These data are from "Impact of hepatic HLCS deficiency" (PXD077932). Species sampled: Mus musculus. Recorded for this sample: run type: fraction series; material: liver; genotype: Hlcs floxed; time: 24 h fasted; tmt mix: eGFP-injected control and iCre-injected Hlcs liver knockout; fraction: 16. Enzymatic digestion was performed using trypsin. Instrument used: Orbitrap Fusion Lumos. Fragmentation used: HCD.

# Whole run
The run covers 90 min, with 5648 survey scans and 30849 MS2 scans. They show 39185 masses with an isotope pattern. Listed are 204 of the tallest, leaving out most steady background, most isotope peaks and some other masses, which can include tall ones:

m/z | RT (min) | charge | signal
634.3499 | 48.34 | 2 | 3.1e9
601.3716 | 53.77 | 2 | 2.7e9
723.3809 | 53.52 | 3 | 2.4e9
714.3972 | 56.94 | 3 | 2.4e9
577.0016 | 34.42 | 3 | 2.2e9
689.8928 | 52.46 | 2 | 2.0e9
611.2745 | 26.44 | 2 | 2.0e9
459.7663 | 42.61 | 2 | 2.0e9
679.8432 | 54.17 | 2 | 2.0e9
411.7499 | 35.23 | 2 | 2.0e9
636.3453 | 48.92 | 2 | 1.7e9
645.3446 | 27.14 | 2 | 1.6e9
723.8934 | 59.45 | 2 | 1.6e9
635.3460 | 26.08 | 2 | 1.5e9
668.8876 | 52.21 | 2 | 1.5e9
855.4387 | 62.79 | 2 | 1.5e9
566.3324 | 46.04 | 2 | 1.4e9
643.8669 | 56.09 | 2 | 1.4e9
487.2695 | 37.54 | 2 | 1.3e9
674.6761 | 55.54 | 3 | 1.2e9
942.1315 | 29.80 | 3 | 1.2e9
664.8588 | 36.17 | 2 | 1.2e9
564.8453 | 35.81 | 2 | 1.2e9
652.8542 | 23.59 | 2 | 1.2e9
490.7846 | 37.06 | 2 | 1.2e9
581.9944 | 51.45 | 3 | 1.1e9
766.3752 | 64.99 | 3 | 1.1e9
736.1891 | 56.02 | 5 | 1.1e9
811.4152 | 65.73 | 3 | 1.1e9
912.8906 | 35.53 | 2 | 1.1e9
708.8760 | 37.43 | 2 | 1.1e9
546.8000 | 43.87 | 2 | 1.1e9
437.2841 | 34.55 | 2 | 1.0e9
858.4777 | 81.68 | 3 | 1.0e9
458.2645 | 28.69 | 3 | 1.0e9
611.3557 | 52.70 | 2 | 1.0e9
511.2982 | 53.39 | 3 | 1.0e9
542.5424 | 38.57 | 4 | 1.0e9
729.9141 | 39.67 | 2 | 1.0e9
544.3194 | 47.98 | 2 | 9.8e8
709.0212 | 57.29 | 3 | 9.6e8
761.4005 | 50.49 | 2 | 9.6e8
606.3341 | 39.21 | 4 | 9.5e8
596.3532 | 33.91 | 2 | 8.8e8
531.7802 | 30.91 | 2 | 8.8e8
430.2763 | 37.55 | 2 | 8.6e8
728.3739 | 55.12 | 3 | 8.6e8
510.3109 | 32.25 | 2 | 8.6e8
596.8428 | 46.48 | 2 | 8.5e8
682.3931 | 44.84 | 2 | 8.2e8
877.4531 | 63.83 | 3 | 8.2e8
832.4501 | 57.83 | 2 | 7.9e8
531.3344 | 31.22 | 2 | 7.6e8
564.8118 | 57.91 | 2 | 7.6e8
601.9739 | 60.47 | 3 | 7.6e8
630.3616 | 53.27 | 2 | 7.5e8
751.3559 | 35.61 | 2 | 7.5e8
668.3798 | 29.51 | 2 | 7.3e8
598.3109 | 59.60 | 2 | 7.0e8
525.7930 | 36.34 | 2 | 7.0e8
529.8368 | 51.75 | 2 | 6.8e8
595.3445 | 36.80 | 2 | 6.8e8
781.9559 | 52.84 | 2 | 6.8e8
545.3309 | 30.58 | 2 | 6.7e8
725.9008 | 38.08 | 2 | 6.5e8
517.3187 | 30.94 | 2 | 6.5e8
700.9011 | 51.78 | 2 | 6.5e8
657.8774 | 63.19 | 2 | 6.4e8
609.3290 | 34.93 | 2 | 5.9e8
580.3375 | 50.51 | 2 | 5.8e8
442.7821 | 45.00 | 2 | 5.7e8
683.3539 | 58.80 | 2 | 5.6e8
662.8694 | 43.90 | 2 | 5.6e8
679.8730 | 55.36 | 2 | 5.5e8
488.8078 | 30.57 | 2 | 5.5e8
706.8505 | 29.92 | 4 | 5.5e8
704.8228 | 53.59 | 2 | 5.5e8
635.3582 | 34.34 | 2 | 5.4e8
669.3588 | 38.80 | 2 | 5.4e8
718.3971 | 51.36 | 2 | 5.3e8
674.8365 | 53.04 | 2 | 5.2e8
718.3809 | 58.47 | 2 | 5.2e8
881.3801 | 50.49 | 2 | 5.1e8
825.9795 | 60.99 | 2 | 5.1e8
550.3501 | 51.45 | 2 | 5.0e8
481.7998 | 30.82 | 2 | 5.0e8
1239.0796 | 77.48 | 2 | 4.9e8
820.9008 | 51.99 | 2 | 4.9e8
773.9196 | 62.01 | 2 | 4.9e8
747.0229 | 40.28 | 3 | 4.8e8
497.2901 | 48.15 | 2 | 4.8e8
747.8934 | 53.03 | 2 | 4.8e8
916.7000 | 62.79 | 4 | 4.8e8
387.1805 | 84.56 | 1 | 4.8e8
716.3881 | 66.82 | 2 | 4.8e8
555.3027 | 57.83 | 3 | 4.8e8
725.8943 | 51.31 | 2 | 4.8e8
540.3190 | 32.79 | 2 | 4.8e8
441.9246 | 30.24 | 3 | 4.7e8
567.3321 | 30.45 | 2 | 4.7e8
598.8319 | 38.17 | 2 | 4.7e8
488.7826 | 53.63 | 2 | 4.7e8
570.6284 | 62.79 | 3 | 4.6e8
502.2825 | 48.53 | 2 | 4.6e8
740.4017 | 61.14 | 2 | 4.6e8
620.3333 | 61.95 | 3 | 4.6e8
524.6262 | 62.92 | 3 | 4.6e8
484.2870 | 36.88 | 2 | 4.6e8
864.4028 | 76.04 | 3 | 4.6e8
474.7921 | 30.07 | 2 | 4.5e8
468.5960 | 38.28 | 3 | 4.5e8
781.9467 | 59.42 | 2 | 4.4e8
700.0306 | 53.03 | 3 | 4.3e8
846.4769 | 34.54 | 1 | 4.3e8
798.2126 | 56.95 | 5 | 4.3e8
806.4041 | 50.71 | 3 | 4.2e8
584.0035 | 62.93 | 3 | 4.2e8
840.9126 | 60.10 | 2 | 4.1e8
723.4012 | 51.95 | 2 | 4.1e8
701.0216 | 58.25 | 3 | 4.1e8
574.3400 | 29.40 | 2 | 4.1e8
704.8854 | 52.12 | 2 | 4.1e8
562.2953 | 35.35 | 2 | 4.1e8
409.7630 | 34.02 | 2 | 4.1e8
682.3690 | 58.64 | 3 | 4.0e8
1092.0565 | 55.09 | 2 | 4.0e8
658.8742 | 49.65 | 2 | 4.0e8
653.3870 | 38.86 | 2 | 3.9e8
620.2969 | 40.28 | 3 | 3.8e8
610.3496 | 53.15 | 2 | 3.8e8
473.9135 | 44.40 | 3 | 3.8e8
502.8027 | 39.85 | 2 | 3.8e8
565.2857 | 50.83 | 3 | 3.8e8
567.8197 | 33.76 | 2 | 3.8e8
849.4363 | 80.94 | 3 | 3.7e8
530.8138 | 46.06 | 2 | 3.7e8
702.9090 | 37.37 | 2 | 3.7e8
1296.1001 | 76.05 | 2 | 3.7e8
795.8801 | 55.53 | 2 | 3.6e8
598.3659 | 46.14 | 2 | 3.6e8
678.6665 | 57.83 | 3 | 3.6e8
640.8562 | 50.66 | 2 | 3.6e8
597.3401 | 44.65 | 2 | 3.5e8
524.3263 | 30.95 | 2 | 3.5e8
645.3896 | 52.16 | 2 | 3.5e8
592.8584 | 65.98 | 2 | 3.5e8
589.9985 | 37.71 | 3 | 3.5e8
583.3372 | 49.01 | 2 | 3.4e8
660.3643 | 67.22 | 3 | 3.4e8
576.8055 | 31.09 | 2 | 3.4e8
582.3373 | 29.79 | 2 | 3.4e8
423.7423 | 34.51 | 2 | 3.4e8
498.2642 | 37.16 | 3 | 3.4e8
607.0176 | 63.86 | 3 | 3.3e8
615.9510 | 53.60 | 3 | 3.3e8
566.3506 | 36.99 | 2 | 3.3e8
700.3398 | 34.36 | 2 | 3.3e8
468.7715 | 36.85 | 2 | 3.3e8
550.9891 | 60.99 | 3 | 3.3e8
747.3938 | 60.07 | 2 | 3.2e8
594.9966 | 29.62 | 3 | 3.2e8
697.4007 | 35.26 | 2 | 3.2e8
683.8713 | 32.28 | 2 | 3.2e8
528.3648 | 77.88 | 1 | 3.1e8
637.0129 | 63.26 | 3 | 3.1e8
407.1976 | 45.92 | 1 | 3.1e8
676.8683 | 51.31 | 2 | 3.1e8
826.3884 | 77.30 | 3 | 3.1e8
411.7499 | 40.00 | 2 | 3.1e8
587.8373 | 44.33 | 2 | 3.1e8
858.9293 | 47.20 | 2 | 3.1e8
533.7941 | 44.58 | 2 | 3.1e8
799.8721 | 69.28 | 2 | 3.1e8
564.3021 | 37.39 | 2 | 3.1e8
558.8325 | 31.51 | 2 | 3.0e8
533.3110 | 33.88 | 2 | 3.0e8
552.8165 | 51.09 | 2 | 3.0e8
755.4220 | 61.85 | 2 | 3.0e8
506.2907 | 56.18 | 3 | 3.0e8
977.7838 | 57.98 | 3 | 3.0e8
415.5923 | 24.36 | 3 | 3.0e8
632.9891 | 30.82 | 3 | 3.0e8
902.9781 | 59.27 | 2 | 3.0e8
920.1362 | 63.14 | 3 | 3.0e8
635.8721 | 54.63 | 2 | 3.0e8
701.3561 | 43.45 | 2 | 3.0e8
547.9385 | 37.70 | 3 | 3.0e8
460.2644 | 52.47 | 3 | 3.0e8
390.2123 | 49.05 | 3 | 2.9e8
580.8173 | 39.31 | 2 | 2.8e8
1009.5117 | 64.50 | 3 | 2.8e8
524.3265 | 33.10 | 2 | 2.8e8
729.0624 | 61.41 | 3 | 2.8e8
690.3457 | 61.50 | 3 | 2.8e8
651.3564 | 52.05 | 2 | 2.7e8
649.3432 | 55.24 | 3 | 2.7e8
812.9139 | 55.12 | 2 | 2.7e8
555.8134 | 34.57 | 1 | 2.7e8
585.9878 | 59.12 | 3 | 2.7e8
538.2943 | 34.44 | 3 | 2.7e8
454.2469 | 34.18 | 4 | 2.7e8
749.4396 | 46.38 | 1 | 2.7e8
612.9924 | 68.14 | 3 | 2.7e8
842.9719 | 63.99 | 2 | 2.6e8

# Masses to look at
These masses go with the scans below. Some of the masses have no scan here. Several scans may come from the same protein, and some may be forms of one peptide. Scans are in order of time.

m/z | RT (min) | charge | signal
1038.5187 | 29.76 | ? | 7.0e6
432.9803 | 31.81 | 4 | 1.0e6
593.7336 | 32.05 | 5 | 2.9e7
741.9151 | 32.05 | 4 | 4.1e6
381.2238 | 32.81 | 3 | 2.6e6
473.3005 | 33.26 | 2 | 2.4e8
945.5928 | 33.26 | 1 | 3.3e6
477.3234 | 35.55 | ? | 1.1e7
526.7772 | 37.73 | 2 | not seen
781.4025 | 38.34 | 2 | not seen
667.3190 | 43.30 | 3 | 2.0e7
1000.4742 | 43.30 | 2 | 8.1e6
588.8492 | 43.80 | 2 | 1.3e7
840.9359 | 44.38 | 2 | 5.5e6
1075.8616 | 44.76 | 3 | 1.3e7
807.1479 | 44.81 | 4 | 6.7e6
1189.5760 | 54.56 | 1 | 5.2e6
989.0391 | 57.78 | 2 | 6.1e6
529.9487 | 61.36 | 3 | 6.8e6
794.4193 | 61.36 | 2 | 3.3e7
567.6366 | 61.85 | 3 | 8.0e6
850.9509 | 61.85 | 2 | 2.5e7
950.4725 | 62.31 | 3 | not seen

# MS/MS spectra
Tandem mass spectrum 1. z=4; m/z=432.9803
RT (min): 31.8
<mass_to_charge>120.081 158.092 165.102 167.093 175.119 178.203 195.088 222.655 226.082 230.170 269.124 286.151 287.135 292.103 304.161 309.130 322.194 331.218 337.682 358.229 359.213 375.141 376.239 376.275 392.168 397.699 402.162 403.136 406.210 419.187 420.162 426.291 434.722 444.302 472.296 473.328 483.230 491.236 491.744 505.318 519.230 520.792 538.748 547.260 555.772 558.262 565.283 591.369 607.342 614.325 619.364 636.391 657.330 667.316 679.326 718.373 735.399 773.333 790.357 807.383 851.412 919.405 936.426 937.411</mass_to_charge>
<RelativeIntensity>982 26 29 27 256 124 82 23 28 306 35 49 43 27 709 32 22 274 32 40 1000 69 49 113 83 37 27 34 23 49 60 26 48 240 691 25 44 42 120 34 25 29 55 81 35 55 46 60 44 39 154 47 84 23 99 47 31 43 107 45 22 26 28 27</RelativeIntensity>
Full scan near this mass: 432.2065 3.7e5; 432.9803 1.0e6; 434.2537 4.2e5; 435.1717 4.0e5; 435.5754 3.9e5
Peptide candidates:
1. (+229.16)-EIFQNGHVRDER (secure, 99%)
Assignments:
- y1, 175.119
- y2, 304.161
- y3, 419.187
- y5++, 337.682
- y6++, 406.210
- y7++, 434.722
- y8++, 491.744
- y9++, 555.772
- b1, 359.213
- b2, 472.296
- b3, 619.364
- y1-NH3, 158.092
- y2-H2O, 286.151
- y2-NH3, 287.135
- y3-NH3, 402.162
- y4-NH3, 558.262
- y5-NH3, 657.330
- y6-NH3++, 397.699
- y7-NH3, 851.412
- y8-NH3++, 483.230
- y9-NH3++, 547.260
- a1, 331.218
- a2, 444.302
- a3, 591.369
- internal GH-CO, 167.093
- internal GH, 195.088
- internal NGH, 309.130
- imm F, 120.081
- whole tag, 230.170

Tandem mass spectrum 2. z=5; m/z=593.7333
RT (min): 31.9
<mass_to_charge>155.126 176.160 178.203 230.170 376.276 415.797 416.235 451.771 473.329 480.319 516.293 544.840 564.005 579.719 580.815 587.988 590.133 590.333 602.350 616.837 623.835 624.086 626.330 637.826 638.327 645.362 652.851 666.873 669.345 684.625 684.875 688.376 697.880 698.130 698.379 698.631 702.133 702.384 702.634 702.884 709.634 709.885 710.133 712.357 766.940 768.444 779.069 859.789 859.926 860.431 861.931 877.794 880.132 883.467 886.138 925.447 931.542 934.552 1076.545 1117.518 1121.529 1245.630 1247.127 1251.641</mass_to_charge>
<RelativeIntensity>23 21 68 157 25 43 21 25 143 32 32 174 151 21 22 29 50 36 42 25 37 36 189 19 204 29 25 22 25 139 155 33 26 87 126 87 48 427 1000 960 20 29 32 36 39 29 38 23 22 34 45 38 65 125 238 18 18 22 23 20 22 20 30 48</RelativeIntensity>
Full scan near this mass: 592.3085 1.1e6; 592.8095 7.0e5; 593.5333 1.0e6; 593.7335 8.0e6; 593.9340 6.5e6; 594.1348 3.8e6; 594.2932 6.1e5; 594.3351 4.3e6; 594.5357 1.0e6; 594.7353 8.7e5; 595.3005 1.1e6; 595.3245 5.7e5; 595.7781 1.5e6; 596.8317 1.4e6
Peptide candidates:
1. (+229.16)-GEK(+229.16)EEEDK(+229.16)EDEEK(+229.16)PK(+229.16) (secure, 99%)
Assignments:
- y1, 376.276
- y2, 473.329
- y3++, 415.797
- y4++, 480.319
- y5++, 544.840
- y6++, 602.350
- y7++, 666.873
- y8+++, 564.005
- y10+++, 645.362
- y11+++, 688.376
- b2, 416.235
- b4++, 451.771
- b5++, 516.293
- b6++, 580.815
- b7++, 638.327
- b9+++, 587.988
- b10+++, 626.330
- b11+++, 669.345
- b12+++, 712.357
- prec-H2O^5, 590.133
- prec-NH3^5, 590.333
- whole tag, 230.170

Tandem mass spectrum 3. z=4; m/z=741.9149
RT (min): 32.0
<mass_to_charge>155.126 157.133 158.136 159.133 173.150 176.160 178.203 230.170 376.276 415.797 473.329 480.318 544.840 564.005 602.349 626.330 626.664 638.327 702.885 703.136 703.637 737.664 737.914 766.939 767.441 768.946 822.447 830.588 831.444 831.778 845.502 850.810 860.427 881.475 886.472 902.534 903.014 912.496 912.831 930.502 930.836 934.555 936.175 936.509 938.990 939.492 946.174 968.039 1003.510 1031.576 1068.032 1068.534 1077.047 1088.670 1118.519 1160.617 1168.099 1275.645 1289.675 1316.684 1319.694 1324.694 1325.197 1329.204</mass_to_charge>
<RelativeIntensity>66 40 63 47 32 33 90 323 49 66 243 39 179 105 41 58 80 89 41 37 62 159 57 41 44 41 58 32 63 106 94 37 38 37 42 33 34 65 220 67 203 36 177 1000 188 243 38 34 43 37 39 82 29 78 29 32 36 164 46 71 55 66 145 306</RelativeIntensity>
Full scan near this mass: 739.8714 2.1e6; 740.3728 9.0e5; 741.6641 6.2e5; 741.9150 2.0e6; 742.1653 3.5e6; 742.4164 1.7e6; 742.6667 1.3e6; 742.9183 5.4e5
The same neutral mass as scan 2, in a different charge state and at about the same time. Shared peaks include scan 2's b10+++, y1, y2, y3++, y4++, y5++, y6++ and y8+++.
Peptide candidates:
1. (+229.16)-GEK(+229.16)EEEDK(+229.16)EDEEK(+229.16)PK(+229.16) (secure, 99%)
Assignments:
- y1, 376.276
- y2, 473.329
- y3, 830.588
- y3++, 415.797
- y4++, 480.318
- y5, 1088.670
- y5++, 544.840
- y6++, 602.349
- y8++, 845.502
- y8+++, 564.005
- y9++, 903.014
- b4, 902.534
- b5, 1031.576
- b6, 1160.617
- b7, 1275.645
- b7++, 638.327
- b9++, 881.475
- b10++, 938.990
- b10+++, 626.330
- b11++, 1003.510
- b12++, 1068.032
- b13+++, 831.444
- prec-NH3++++, 737.664
- whole tag, 230.170
- b10+++ isotope, 626.664
- prec-NH3++++ isotope, 737.914
- b13+++ isotope, 831.778
- b10++ isotope, 939.492
- b12++ isotope, 1068.534

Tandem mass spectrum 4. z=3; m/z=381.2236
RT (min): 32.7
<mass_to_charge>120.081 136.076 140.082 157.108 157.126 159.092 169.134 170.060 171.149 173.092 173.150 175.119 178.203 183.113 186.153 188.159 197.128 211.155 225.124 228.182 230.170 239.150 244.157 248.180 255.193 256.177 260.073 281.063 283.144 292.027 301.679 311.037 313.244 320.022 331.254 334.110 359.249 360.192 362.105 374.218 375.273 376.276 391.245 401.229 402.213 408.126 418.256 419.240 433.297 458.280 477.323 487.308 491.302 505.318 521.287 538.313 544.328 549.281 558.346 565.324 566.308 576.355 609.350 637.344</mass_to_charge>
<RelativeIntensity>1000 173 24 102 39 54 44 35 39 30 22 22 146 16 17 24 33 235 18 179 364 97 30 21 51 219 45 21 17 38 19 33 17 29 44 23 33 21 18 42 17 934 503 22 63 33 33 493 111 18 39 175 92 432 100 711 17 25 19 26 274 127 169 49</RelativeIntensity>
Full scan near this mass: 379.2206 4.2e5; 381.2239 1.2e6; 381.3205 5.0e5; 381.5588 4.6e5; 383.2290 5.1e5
Peptide candidates:
1. RVYFAEK(+229.16) (secure, 99%)
Assignments:
- y1, 376.276
- y2, 505.318
- y3, 576.355
- b2, 256.177
- b3, 419.240
- b4, 566.308
- b5, 637.344
- y1-NH3, 359.249
- y2-H2O, 487.308
- y2-H2O++, 244.157
- y3-H2O, 558.346
- b2-NH3, 239.150
- b2-NH3++, 120.081
- b3-H2O, 401.229
- b3-NH3, 402.213
- b4-NH3, 549.281
- a2, 228.182
- a3, 391.245
- a4, 538.313
- a5, 609.350
- imm Y, 136.076
- whole tag, 230.170

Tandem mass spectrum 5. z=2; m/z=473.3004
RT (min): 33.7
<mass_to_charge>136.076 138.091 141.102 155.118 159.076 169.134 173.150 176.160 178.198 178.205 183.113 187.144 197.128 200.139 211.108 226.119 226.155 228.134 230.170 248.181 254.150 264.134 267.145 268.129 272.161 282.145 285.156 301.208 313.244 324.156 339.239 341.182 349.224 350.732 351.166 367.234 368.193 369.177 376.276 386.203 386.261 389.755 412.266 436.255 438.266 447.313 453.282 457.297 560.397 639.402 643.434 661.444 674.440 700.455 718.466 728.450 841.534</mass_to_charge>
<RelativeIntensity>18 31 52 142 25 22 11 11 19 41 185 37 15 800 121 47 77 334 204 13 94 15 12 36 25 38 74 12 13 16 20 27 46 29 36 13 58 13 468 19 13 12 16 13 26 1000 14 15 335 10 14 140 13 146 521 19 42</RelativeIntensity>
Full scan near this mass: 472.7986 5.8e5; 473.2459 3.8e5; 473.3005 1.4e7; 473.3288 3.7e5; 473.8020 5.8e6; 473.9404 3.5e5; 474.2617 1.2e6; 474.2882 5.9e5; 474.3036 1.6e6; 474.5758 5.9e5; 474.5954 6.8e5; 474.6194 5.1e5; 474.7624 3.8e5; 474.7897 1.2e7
Peptide candidates:
1. NLGTIAK(+229.16) (secure, 98%)
Assignments:
- y1, 376.276
- y2, 447.313
- y3, 560.397
- y4, 661.444
- y5, 718.466
- b2, 228.134
- b3, 285.156
- b4, 386.203
- y4-H2O, 643.434
- y5-H2O, 700.455
- y5-H2O++, 350.732
- b2-NH3, 211.108
- b3-H2O, 267.145
- b3-NH3, 268.129
- b4-H2O, 368.193
- b4-NH3, 369.177
- a2, 200.139
- internal GT, 159.076
- internal LGT-H2O, 254.150
- internal LGT, 272.161
- whole tag, 230.170

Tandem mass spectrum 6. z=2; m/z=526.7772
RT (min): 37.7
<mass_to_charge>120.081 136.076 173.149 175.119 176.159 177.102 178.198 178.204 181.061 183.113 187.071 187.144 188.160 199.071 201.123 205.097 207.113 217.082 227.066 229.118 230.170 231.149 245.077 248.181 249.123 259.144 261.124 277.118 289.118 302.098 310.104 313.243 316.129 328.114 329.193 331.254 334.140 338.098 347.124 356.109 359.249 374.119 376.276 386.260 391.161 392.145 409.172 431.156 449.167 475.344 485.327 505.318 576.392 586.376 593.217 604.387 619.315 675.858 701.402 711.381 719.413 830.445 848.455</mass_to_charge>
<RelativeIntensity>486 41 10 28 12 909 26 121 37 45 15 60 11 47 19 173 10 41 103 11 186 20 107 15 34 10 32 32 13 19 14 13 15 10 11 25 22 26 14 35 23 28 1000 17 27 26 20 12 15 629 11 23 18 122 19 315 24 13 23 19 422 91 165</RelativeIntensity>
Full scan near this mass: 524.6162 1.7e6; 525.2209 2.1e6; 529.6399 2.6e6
Peptide candidates:
1. GFEDEVK(+229.16) (secure, 98%)
Assignments:
- y1, 376.276
- y2, 475.344
- y3, 604.387
- y4, 719.413
- y5, 848.455
- b2, 205.097
- b3, 334.140
- b4, 449.167
- y1-NH3, 359.249
- y3-H2O, 586.376
- y4-H2O, 701.402
- y5-H2O, 830.445
- b3-H2O, 316.129
- b4-H2O, 431.156
- a2, 177.102
- internal EV-CO, 201.123
- internal ED-CO, 217.082
- internal ED-H2O, 227.066
- internal EV, 229.118
- internal ED, 245.077
- internal FE-CO, 249.123
- internal FE, 277.118
- internal EDE-H2O, 356.109
- internal EDE, 374.119
- internal FED, 392.145
- imm F, 120.081
- whole tag, 230.170

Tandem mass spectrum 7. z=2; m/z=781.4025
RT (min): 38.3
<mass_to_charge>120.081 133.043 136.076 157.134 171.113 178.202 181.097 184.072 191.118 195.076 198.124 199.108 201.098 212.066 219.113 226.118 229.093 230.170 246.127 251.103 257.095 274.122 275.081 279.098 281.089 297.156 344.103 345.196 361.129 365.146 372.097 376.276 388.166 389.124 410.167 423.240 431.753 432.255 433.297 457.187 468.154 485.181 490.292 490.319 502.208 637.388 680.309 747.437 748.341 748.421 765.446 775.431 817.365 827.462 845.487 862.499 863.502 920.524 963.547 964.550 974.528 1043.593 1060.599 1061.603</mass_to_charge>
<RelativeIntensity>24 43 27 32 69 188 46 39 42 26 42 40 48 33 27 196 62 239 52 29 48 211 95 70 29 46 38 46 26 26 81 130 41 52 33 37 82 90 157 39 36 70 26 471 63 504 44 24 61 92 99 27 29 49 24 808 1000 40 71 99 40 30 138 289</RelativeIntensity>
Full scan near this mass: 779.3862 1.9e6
Peptide candidates:
1. LC(+57.02)NNPTPQFGGK(+229.16) (secure, 99%)
Assignments:
- y1, 376.276
- y2, 433.297
- y3, 490.319
- y4, 637.388
- y5, 765.446
- y6, 862.499
- y6++, 431.753
- y7, 963.547
- y8, 1060.599
- b2, 274.122
- b3, 388.166
- b4, 502.208
- y5-NH3, 748.421
- y6-NH3++, 423.240
- b4-NH3, 485.181
- a2, 246.127
- internal PT-CO, 171.113
- internal PT-H2O, 181.097
- internal PQ-CO, 198.124
- internal PT, 199.108
- internal NN-CO, 201.098
- internal PQ, 226.118
- internal NN, 229.093
- internal C(+57.02)N, 275.081
- internal C(+57.02)NN, 389.124
- imm F, 120.081
- imm C(cam), 133.043
- whole tag, 230.170
- y6++ isotope, 432.255

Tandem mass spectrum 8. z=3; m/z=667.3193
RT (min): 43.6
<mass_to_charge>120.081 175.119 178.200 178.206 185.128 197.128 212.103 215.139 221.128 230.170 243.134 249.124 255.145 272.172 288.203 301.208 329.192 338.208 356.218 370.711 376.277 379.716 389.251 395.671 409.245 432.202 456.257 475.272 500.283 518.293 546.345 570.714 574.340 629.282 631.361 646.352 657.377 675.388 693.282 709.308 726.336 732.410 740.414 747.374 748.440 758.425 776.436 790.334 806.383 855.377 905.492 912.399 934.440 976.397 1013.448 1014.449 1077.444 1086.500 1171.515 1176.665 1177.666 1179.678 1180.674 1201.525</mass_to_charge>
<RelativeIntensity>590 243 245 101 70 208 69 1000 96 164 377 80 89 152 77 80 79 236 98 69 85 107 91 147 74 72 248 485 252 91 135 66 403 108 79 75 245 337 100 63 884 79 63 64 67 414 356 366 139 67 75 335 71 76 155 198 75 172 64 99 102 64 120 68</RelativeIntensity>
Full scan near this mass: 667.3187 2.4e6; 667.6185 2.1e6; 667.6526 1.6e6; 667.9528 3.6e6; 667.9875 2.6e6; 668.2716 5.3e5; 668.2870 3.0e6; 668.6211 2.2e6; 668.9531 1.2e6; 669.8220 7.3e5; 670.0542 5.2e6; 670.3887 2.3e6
Peptide candidates:
1. (+229.16)-ASSVTTFTGEPNM(+15.99)C(+57.02)PR (secure, 99%)
Assignments:
- y1, 175.119
- y2, 272.172
- y3, 432.202
- y5, 693.282
- y6, 790.334
- y6++, 395.671
- y8, 976.397
- y9, 1077.444
- b1, 301.208
- b3, 475.272
- b4, 574.340
- b5, 675.388
- b6, 776.436
- y2-NH3, 255.145
- y5-CH4SO, 629.282
- y6-CH4SO, 726.336
- y7-CH4SO, 855.377
- y8-CH4SO, 912.399
- y9-CH4SO, 1013.448
- b5-H2O, 657.377
- b6-H2O, 758.425
- b7-H2O, 905.492
- a4, 546.345
- a6, 748.440
- imm F, 120.081
- whole tag, 230.170
- y9-CH4SO isotope, 1014.449

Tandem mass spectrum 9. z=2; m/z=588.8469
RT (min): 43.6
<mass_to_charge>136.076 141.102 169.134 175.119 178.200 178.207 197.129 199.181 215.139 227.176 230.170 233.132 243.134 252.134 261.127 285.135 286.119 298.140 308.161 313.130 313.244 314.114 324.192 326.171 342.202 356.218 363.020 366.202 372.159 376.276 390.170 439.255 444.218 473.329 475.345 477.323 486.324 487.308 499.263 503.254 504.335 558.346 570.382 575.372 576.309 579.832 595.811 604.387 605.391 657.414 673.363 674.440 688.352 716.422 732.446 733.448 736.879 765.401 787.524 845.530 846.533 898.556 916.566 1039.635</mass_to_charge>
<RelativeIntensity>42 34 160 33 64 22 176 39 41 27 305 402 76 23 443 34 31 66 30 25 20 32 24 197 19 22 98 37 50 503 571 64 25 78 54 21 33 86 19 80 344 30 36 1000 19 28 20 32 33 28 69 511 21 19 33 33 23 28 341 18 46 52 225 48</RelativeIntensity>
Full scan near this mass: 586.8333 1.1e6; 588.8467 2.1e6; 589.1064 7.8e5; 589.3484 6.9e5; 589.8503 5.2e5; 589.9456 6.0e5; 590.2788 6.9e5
Peptide candidates:
1. M(+15.99)LELVAQK(+229.16) (secure, 99%)
Assignments:
- y1, 376.276
- y2, 504.335
- y3, 575.372
- y4, 674.440
- y5, 787.524
- y6, 916.566
- b2, 261.127
- b3, 390.170
- b4, 503.254
- b6, 673.363
- y2-H2O, 486.324
- y2-NH3, 487.308
- y3-NH3, 558.346
- y4-NH3, 657.414
- y6-H2O, 898.556
- b2-CH4SO, 197.129
- b3-CH4SO, 326.171
- b3-H2O, 372.159
- b4-CH4SO, 439.255
- a2, 233.132
- internal LE-CO, 215.139
- internal LE, 243.134
- internal ELV-H2O, 324.192
- internal ELV, 342.202
- internal LEL, 356.218
- whole tag, 230.170

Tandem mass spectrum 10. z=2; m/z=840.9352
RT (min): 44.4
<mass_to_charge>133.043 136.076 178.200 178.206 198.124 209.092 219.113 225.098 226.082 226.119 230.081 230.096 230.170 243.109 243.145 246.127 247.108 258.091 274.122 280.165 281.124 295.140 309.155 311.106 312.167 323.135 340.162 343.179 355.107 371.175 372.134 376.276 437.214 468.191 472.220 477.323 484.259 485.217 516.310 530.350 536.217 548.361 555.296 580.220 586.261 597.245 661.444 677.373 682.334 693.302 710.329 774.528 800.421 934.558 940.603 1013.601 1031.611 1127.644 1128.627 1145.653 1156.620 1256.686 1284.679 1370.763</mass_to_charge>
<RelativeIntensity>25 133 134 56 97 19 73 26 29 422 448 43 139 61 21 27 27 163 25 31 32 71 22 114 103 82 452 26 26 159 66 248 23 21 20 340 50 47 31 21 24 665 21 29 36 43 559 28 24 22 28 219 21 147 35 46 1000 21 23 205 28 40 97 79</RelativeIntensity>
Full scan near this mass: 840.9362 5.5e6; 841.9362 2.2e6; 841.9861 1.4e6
Peptide candidates:
1. YM(+15.99)PQNPC(+57.02)IIATK(+229.16) (secure, 99%)
Assignments:
- y1, 376.276
- y2, 477.323
- y3, 548.361
- y4, 661.444
- y5, 774.528
- y6, 934.558
- y7, 1031.611
- y7++, 516.310
- y8, 1145.653
- y10, 1370.763
- b2, 311.106
- b4, 536.217
- y3-H2O, 530.350
- y7-H2O, 1013.601
- y8-H2O, 1127.644
- y8-NH3, 1128.627
- y9-NH3, 1256.686
- y10-NH3++, 677.373
- b2-CH4SO, 247.108
- b4-CH4SO, 472.220
- b5-CH4SO, 586.261
- internal PQ-CO, 198.124
- internal PQ, 226.119
- internal PC(+57.02)-CO, 230.096
- internal QN, 243.109
- internal C(+57.02)I-CO, 246.127
- internal PC(+57.02), 258.091
- internal C(+57.02)I, 274.122
- internal PQN, 340.162
- internal PC(+57.02)I, 371.175
- internal NPC(+57.02), 372.134
- internal PQNP, 437.214
- internal PC(+57.02)II, 484.259
- internal NPC(+57.02)I, 485.217
- internal PC(+57.02)IIA, 555.296
- internal PQNPC(+57.02), 597.245
- internal PQNPC(+57.02)I, 710.329
- imm C(cam), 133.043
- imm Y, 136.076
- whole tag, 230.170

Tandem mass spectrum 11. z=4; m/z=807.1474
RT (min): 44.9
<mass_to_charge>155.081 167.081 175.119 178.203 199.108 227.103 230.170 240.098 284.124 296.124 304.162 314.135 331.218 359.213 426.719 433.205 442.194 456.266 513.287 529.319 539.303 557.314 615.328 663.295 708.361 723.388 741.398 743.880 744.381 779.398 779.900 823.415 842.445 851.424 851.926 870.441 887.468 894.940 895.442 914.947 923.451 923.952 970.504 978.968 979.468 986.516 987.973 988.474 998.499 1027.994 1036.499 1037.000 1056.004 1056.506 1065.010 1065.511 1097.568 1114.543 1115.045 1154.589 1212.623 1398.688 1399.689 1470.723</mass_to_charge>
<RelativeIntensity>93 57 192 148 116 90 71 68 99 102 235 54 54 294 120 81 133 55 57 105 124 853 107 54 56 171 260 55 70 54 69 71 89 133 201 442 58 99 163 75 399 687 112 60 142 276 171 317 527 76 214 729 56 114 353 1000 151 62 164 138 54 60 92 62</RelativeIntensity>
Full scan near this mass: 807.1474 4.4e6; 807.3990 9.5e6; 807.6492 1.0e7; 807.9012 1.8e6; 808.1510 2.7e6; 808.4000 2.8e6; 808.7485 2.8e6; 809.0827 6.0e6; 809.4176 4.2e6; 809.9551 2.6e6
Peptide candidates:
1. (+229.16)-EPTPSEQVGPEGSGSAAGESRPILTEEER (secure, 99%)
Assignments:
- y1, 175.119
- y2, 304.162
- y3, 433.205
- y5, 663.295
- y8, 986.516
- y10++, 615.328
- y12++, 708.361
- y13++, 743.880
- y14++, 779.398
- y16++, 851.424
- y17++, 894.940
- y18++, 923.451
- y19++, 987.973
- y20++, 1036.499
- y21++, 1065.010
- y22++, 1114.543
- b1, 359.213
- b2, 456.266
- b3, 557.314
- b5, 741.398
- b6, 870.441
- b7, 998.499
- b8, 1097.568
- b9, 1154.589
- y10-NH3, 1212.623
- y12-NH3, 1398.688
- y19-H2O++, 978.968
- y19-NH3++, 979.468
- y20-NH3++, 1027.994
- y21-H2O++, 1056.004
- y21-NH3++, 1056.506
- b3-H2O, 539.303
- b5-H2O, 723.388
- a1, 331.218
- a3, 529.319
- a6, 842.445
- a7, 970.504
- internal GP, 155.081
- internal PT, 199.108
- internal PE, 227.103
- internal GPE, 284.124
- internal PSE-H2O, 296.124
- internal PSE, 314.135
- internal PSEQ, 442.194
- whole tag, 230.170
- y13++ isotope, 744.381
- y14++ isotope, 779.900
- y16++ isotope, 851.926
- y17++ isotope, 895.442
- y18++ isotope, 923.952
- y19++ isotope, 988.474
- y12-NH3 isotope, 1399.689

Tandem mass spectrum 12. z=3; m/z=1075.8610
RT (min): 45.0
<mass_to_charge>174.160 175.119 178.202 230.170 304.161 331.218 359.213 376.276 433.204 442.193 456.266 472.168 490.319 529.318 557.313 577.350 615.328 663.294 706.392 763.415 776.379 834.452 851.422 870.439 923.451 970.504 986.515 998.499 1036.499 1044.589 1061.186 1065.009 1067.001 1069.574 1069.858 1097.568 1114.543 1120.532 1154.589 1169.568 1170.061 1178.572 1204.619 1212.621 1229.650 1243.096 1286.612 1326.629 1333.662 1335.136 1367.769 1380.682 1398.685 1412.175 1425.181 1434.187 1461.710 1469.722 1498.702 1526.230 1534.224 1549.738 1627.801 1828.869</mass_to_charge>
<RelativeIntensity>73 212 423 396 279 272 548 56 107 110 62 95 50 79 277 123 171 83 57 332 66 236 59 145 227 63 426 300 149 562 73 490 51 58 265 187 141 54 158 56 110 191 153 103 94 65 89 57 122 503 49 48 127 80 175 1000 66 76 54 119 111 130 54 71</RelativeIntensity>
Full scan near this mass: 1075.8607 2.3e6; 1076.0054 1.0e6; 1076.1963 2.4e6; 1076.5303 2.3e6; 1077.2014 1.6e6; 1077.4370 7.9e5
The same neutral mass as scan 11, in a different charge state and at about the same time. The peaks in common include that scan's y5, y8, y10++, y16++, y18++, y20++, y21++ and y22++.
Peptide candidates:
1. (+229.16)-EPTPSEQVGPEGSGSAAGESRPILTEEER (secure, 99%)
Assignments:
- y1, 175.119
- y2, 304.161
- y3, 433.204
- y5, 663.294
- y6, 776.379
- y8, 986.515
- y10, 1229.650
- y10++, 615.328
- y16++, 851.422
- y18++, 923.451
- y20++, 1036.499
- y21++, 1065.009
- y22++, 1114.543
- y23++, 1178.572
- y24++, 1243.096
- y25++, 1286.612
- y26++, 1335.136
- y28++, 1434.187
- b1, 359.213
- b2, 456.266
- b3, 557.313
- b6, 870.439
- b7, 998.499
- b8, 1097.568
- b9, 1154.589
- b11, 1380.682
- b21++, 1120.532
- b27++, 1461.710
- b28++, 1526.230
- y10-NH3, 1212.621
- y12-NH3, 1398.685
- y13-NH3, 1469.722
- y15-NH3, 1627.801
- y18-NH3, 1828.869
- y23-H2O++, 1169.568
- y23-NH3++, 1170.061
- y26-NH3++, 1326.629
- y28-H2O++, 1425.181
- a1, 331.218
- a3, 529.318
- a7, 970.504
- a8, 1069.574
- prec-H2O+++, 1069.858
- internal PSEQ, 442.193
- whole tag, 230.170

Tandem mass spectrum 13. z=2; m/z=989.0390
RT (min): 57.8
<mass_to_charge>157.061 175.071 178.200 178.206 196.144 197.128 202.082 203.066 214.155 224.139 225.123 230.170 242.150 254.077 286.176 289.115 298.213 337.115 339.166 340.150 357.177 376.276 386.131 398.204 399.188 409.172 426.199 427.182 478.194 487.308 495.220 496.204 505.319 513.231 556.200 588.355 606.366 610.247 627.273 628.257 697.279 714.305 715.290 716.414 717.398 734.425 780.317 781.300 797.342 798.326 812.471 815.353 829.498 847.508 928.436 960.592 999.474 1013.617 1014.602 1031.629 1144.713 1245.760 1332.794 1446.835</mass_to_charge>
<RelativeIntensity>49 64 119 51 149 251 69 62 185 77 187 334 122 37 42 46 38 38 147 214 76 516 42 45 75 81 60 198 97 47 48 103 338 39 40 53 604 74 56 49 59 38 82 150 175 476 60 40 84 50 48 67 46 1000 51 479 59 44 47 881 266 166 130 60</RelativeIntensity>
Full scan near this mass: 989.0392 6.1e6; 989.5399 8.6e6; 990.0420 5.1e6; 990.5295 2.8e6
Peptide candidates: no confident match

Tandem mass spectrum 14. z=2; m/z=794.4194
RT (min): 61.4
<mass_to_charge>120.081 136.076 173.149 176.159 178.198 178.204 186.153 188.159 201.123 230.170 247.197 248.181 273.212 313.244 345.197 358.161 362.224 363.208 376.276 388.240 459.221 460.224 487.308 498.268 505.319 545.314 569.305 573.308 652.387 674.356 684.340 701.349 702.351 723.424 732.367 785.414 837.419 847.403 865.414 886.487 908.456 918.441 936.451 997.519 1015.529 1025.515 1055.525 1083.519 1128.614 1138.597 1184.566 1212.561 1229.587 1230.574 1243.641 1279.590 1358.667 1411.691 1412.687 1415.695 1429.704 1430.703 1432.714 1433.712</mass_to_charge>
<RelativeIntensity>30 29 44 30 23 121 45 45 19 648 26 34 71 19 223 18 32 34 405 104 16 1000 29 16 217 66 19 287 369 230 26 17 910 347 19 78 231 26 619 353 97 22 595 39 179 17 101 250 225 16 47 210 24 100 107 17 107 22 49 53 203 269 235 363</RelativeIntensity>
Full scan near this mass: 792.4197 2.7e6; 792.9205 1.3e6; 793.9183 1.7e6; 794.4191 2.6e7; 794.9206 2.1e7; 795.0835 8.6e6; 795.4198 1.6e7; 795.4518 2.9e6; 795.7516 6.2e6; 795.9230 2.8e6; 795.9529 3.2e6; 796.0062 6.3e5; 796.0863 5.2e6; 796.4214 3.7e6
Peptide candidates:
1. (+229.16)-DDLEYAFEK(+229.16) (secure, 99%)
Assignments:
- y1, 376.276
- y2, 505.319
- y3, 652.387
- y4, 723.424
- y5, 886.487
- y6, 1015.529
- y7, 1128.614
- y8, 1243.641
- b1, 345.197
- b2, 460.224
- b3, 573.308
- b4, 702.351
- b5, 865.414
- b6, 936.451
- b7, 1083.519
- b8, 1212.561
- y2-H2O, 487.308
- y6-H2O, 997.519
- b4-H2O, 684.340
- b5-H2O, 847.403
- b6-H2O, 918.441
- a3, 545.314
- a4, 674.356
- a5, 837.419
- a6, 908.456
- a7, 1055.525
- a8, 1184.566
- prec-H2O++, 785.414
- internal DLE, 358.161
- imm F, 120.081
- imm Y, 136.076
- whole tag, 230.170

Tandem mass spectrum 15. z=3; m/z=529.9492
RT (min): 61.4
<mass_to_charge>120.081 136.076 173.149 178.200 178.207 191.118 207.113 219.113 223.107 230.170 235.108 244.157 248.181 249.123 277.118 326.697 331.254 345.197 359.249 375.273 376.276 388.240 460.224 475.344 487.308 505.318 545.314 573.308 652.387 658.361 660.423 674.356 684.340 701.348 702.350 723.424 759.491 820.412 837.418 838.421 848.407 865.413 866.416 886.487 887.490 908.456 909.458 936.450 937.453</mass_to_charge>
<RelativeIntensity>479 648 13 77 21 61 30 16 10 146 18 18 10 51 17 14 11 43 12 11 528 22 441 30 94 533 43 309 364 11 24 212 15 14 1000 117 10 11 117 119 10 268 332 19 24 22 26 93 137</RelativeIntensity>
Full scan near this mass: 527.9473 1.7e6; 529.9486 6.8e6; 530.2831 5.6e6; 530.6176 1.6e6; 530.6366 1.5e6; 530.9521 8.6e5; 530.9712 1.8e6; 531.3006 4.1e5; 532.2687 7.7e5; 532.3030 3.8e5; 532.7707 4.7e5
The same neutral mass as scan 14, in a different charge state and at about the same time. Recurring here: scan 14's b4, b5, b6, y1, y2, y3, y4 and y5.
Peptide candidates:
1. (+229.16)-DDLEYAFEK(+229.16) (secure, 99%)
Assignments:
- y1, 376.276
- y2, 505.318
- y3, 652.387
- y3++, 326.697
- y4, 723.424
- y5, 886.487
- b1, 345.197
- b2, 460.224
- b3, 573.308
- b4, 702.350
- b5, 865.413
- b6, 936.450
- y1-NH3, 359.249
- y2-H2O, 487.308
- y2-H2O++, 244.157
- b4-H2O, 684.340
- a3, 545.314
- a4, 674.356
- a5, 837.418
- a6, 908.456
- internal AF-CO, 191.118
- internal YA-CO, 207.113
- internal AF, 219.113
- internal YA, 235.108
- internal FE-CO, 249.123
- internal FE, 277.118
- imm F, 120.081
- imm Y, 136.076
- whole tag, 230.170
- a5 isotope, 838.421
- a6 isotope, 909.458

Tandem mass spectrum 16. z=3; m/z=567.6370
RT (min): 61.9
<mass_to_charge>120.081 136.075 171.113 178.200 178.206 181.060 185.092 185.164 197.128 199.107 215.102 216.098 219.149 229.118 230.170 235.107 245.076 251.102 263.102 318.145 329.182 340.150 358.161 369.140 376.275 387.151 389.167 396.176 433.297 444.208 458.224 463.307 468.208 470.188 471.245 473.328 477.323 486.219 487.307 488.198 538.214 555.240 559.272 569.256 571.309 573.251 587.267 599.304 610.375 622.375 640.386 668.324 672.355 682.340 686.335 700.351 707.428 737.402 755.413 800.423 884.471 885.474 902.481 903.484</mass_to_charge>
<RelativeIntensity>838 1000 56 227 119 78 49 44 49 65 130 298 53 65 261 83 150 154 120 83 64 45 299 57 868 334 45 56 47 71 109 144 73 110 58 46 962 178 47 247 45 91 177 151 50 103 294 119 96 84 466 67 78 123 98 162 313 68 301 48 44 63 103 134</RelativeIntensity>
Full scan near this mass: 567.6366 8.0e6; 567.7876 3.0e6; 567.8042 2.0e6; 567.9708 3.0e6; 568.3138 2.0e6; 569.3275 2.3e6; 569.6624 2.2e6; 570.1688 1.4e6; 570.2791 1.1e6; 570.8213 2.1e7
Peptide candidates:
1. TPSSDVLVFDYTK(+229.16) (secure, 99%)
Assignments:
- y1, 376.275
- y2, 477.323
- y3, 640.386
- y4, 755.413
- y5, 902.481
- y12++, 800.423
- b2, 199.107
- b5, 488.198
- b6, 587.267
- b7, 700.351
- y3-H2O, 622.375
- y4-H2O, 737.402
- y5-H2O, 884.471
- b5-H2O, 470.188
- b6-H2O, 569.256
- b7-H2O, 682.340
- a2, 171.113
- a6, 559.272
- a7, 672.355
- internal PS, 185.092
- internal DV, 215.102
- internal FD-CO, 235.107
- internal FD, 263.102
- internal PSSD, 387.151
- internal SSDV, 389.167
- internal PSSDV, 486.219
- internal PSSDVL, 599.304
- imm F, 120.081
- imm Y, 136.075
- whole tag, 230.170

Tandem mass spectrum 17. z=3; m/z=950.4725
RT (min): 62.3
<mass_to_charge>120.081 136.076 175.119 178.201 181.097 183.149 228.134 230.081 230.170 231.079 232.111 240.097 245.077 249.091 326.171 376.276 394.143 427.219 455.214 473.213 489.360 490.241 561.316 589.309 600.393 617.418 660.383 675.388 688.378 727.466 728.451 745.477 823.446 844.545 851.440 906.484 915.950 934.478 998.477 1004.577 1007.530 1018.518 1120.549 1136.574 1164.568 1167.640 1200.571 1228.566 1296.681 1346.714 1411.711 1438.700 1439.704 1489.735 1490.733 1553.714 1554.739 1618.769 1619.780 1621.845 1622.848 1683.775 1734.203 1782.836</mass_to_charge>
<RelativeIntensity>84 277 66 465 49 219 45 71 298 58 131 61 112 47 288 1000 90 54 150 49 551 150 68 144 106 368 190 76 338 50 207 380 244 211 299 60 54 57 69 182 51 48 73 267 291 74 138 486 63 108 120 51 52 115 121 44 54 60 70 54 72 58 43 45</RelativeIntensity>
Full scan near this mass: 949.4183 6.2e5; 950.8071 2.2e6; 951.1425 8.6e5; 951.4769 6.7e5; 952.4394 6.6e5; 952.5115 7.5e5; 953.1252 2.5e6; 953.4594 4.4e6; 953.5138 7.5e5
Peptide candidates:
1. RGFEVVYM(+15.99)TEPIDEYC(+57.02)VQQLK(+229.16) (secure, 99%)
Assignments:
- y1, 376.276
- y2, 489.360
- y3, 617.418
- y4, 745.477
- y5, 844.545
- y6, 1004.577
- y7, 1167.640
- y8, 1296.681
- y9, 1411.711
- y11, 1621.845
- b4, 490.241
- b5, 589.309
- b6, 688.378
- b7, 851.440
- b8, 998.477
- b10, 1228.566
- b12, 1438.700
- y3-NH3, 600.393
- y4-H2O, 727.466
- y4-NH3, 728.451
- b4-NH3, 473.213
- b8-CH4SO, 934.478
- b10-CH4SO, 1164.568
- b13-CH4SO, 1489.735
- b14-CH4SO, 1618.769
- a5, 561.316
- a6, 660.383
- a7, 823.446
- a10, 1200.571
- internal VQ, 228.134
- internal M(+15.99)T-H2O, 231.079
- internal DE, 245.077
- internal M(+15.99)T, 249.091
- internal PID, 326.171
- internal EPID, 455.214
- imm F, 120.081
- imm Y, 136.076
- whole tag, 230.170
- b12 isotope, 1439.704
- b13-CH4SO isotope, 1490.733
- b14-CH4SO isotope, 1619.780
- y11 isotope, 1622.848

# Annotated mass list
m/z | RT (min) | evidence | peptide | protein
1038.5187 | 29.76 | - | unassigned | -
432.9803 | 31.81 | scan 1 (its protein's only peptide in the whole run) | (+229.16)-EIFQNGHVRDER | Tdo2 (rests on one peptide)
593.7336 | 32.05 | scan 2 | (+229.16)-GEK(+229.16)EEEDK(+229.16)EDEEK(+229.16)PK(+229.16) | Hsp90ab1
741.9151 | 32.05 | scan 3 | (+229.16)-GEK(+229.16)EEEDK(+229.16)EDEEK(+229.16)PK(+229.16) | Hsp90ab1
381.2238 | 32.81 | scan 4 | RVYFAEK(+229.16) | Crip2
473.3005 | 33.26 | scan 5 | NLGTIAK(+229.16) | Hsp90ab1 (or a close relative)
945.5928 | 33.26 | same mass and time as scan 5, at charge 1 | NLGTIAK(+229.16) | Hsp90ab1 (or a close relative)
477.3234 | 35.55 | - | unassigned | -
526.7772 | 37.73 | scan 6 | GFEDEVK(+229.16) | Bzw1
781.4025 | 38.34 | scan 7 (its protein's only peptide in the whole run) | LC(+57.02)NNPTPQFGGK(+229.16) | Thbs1 (rests on one peptide)
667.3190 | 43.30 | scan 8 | (+229.16)-ASSVTTFTGEPNM(+15.99)C(+57.02)PR | Crip2
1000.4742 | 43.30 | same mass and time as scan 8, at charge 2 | (+229.16)-ASSVTTFTGEPNM(+15.99)C(+57.02)PR | Crip2
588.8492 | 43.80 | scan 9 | M(+15.99)LELVAQK(+229.16) | Ubxn1
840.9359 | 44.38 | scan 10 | YM(+15.99)PQNPC(+57.02)IIATK(+229.16) | Rbbp4
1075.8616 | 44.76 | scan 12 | (+229.16)-EPTPSEQVGPEGSGSAAGESRPILTEEER | Ubxn1
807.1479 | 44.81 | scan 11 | (+229.16)-EPTPSEQVGPEGSGSAAGESRPILTEEER | Ubxn1
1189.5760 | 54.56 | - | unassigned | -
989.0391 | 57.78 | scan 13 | unassigned | -
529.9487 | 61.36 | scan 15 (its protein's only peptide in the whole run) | (+229.16)-DDLEYAFEK(+229.16) | Ugt2b1 (rests on one peptide)
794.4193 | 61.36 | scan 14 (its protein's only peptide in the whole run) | (+229.16)-DDLEYAFEK(+229.16) | Ugt2b1 (rests on one peptide)
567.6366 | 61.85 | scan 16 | TPSSDVLVFDYTK(+229.16) | Rbbp4 (or a close relative)
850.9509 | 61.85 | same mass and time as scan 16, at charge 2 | TPSSDVLVFDYTK(+229.16) | Rbbp4 (or a close relative)
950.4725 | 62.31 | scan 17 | RGFEVVYM(+15.99)TEPIDEYC(+57.02)VQQLK(+229.16) | Hsp90ab1

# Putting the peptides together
- Scans 2, 3, 5 and 17: 3 peptides of Heat shock protein HSP 90-beta (Hsp90ab1, P11499). These scans cover residues 101-107, 235-249 and 506-526 of its 724 residues. 1 of the peptides could also come from a close relative.
- Scans 4 and 8: 2 peptides of Cysteine-rich protein 2 (Crip2, Q9DCT8). These scans cover residues 113-128 and 132-138 of its 208 residues.
- Scans 9, 11 and 12: 2 peptides of UBX domain-containing protein 1 (Ubxn1, Q922Y1). These scans cover residues 63-91 and 98-105 of its 297 residues.
- Scans 10 and 16: 2 peptides of Histone-binding protein RBBP4 (Rbbp4, Q60972). These scans cover residues 132-156 of its 425 residues. 1 of the peptides could also come from a close relative.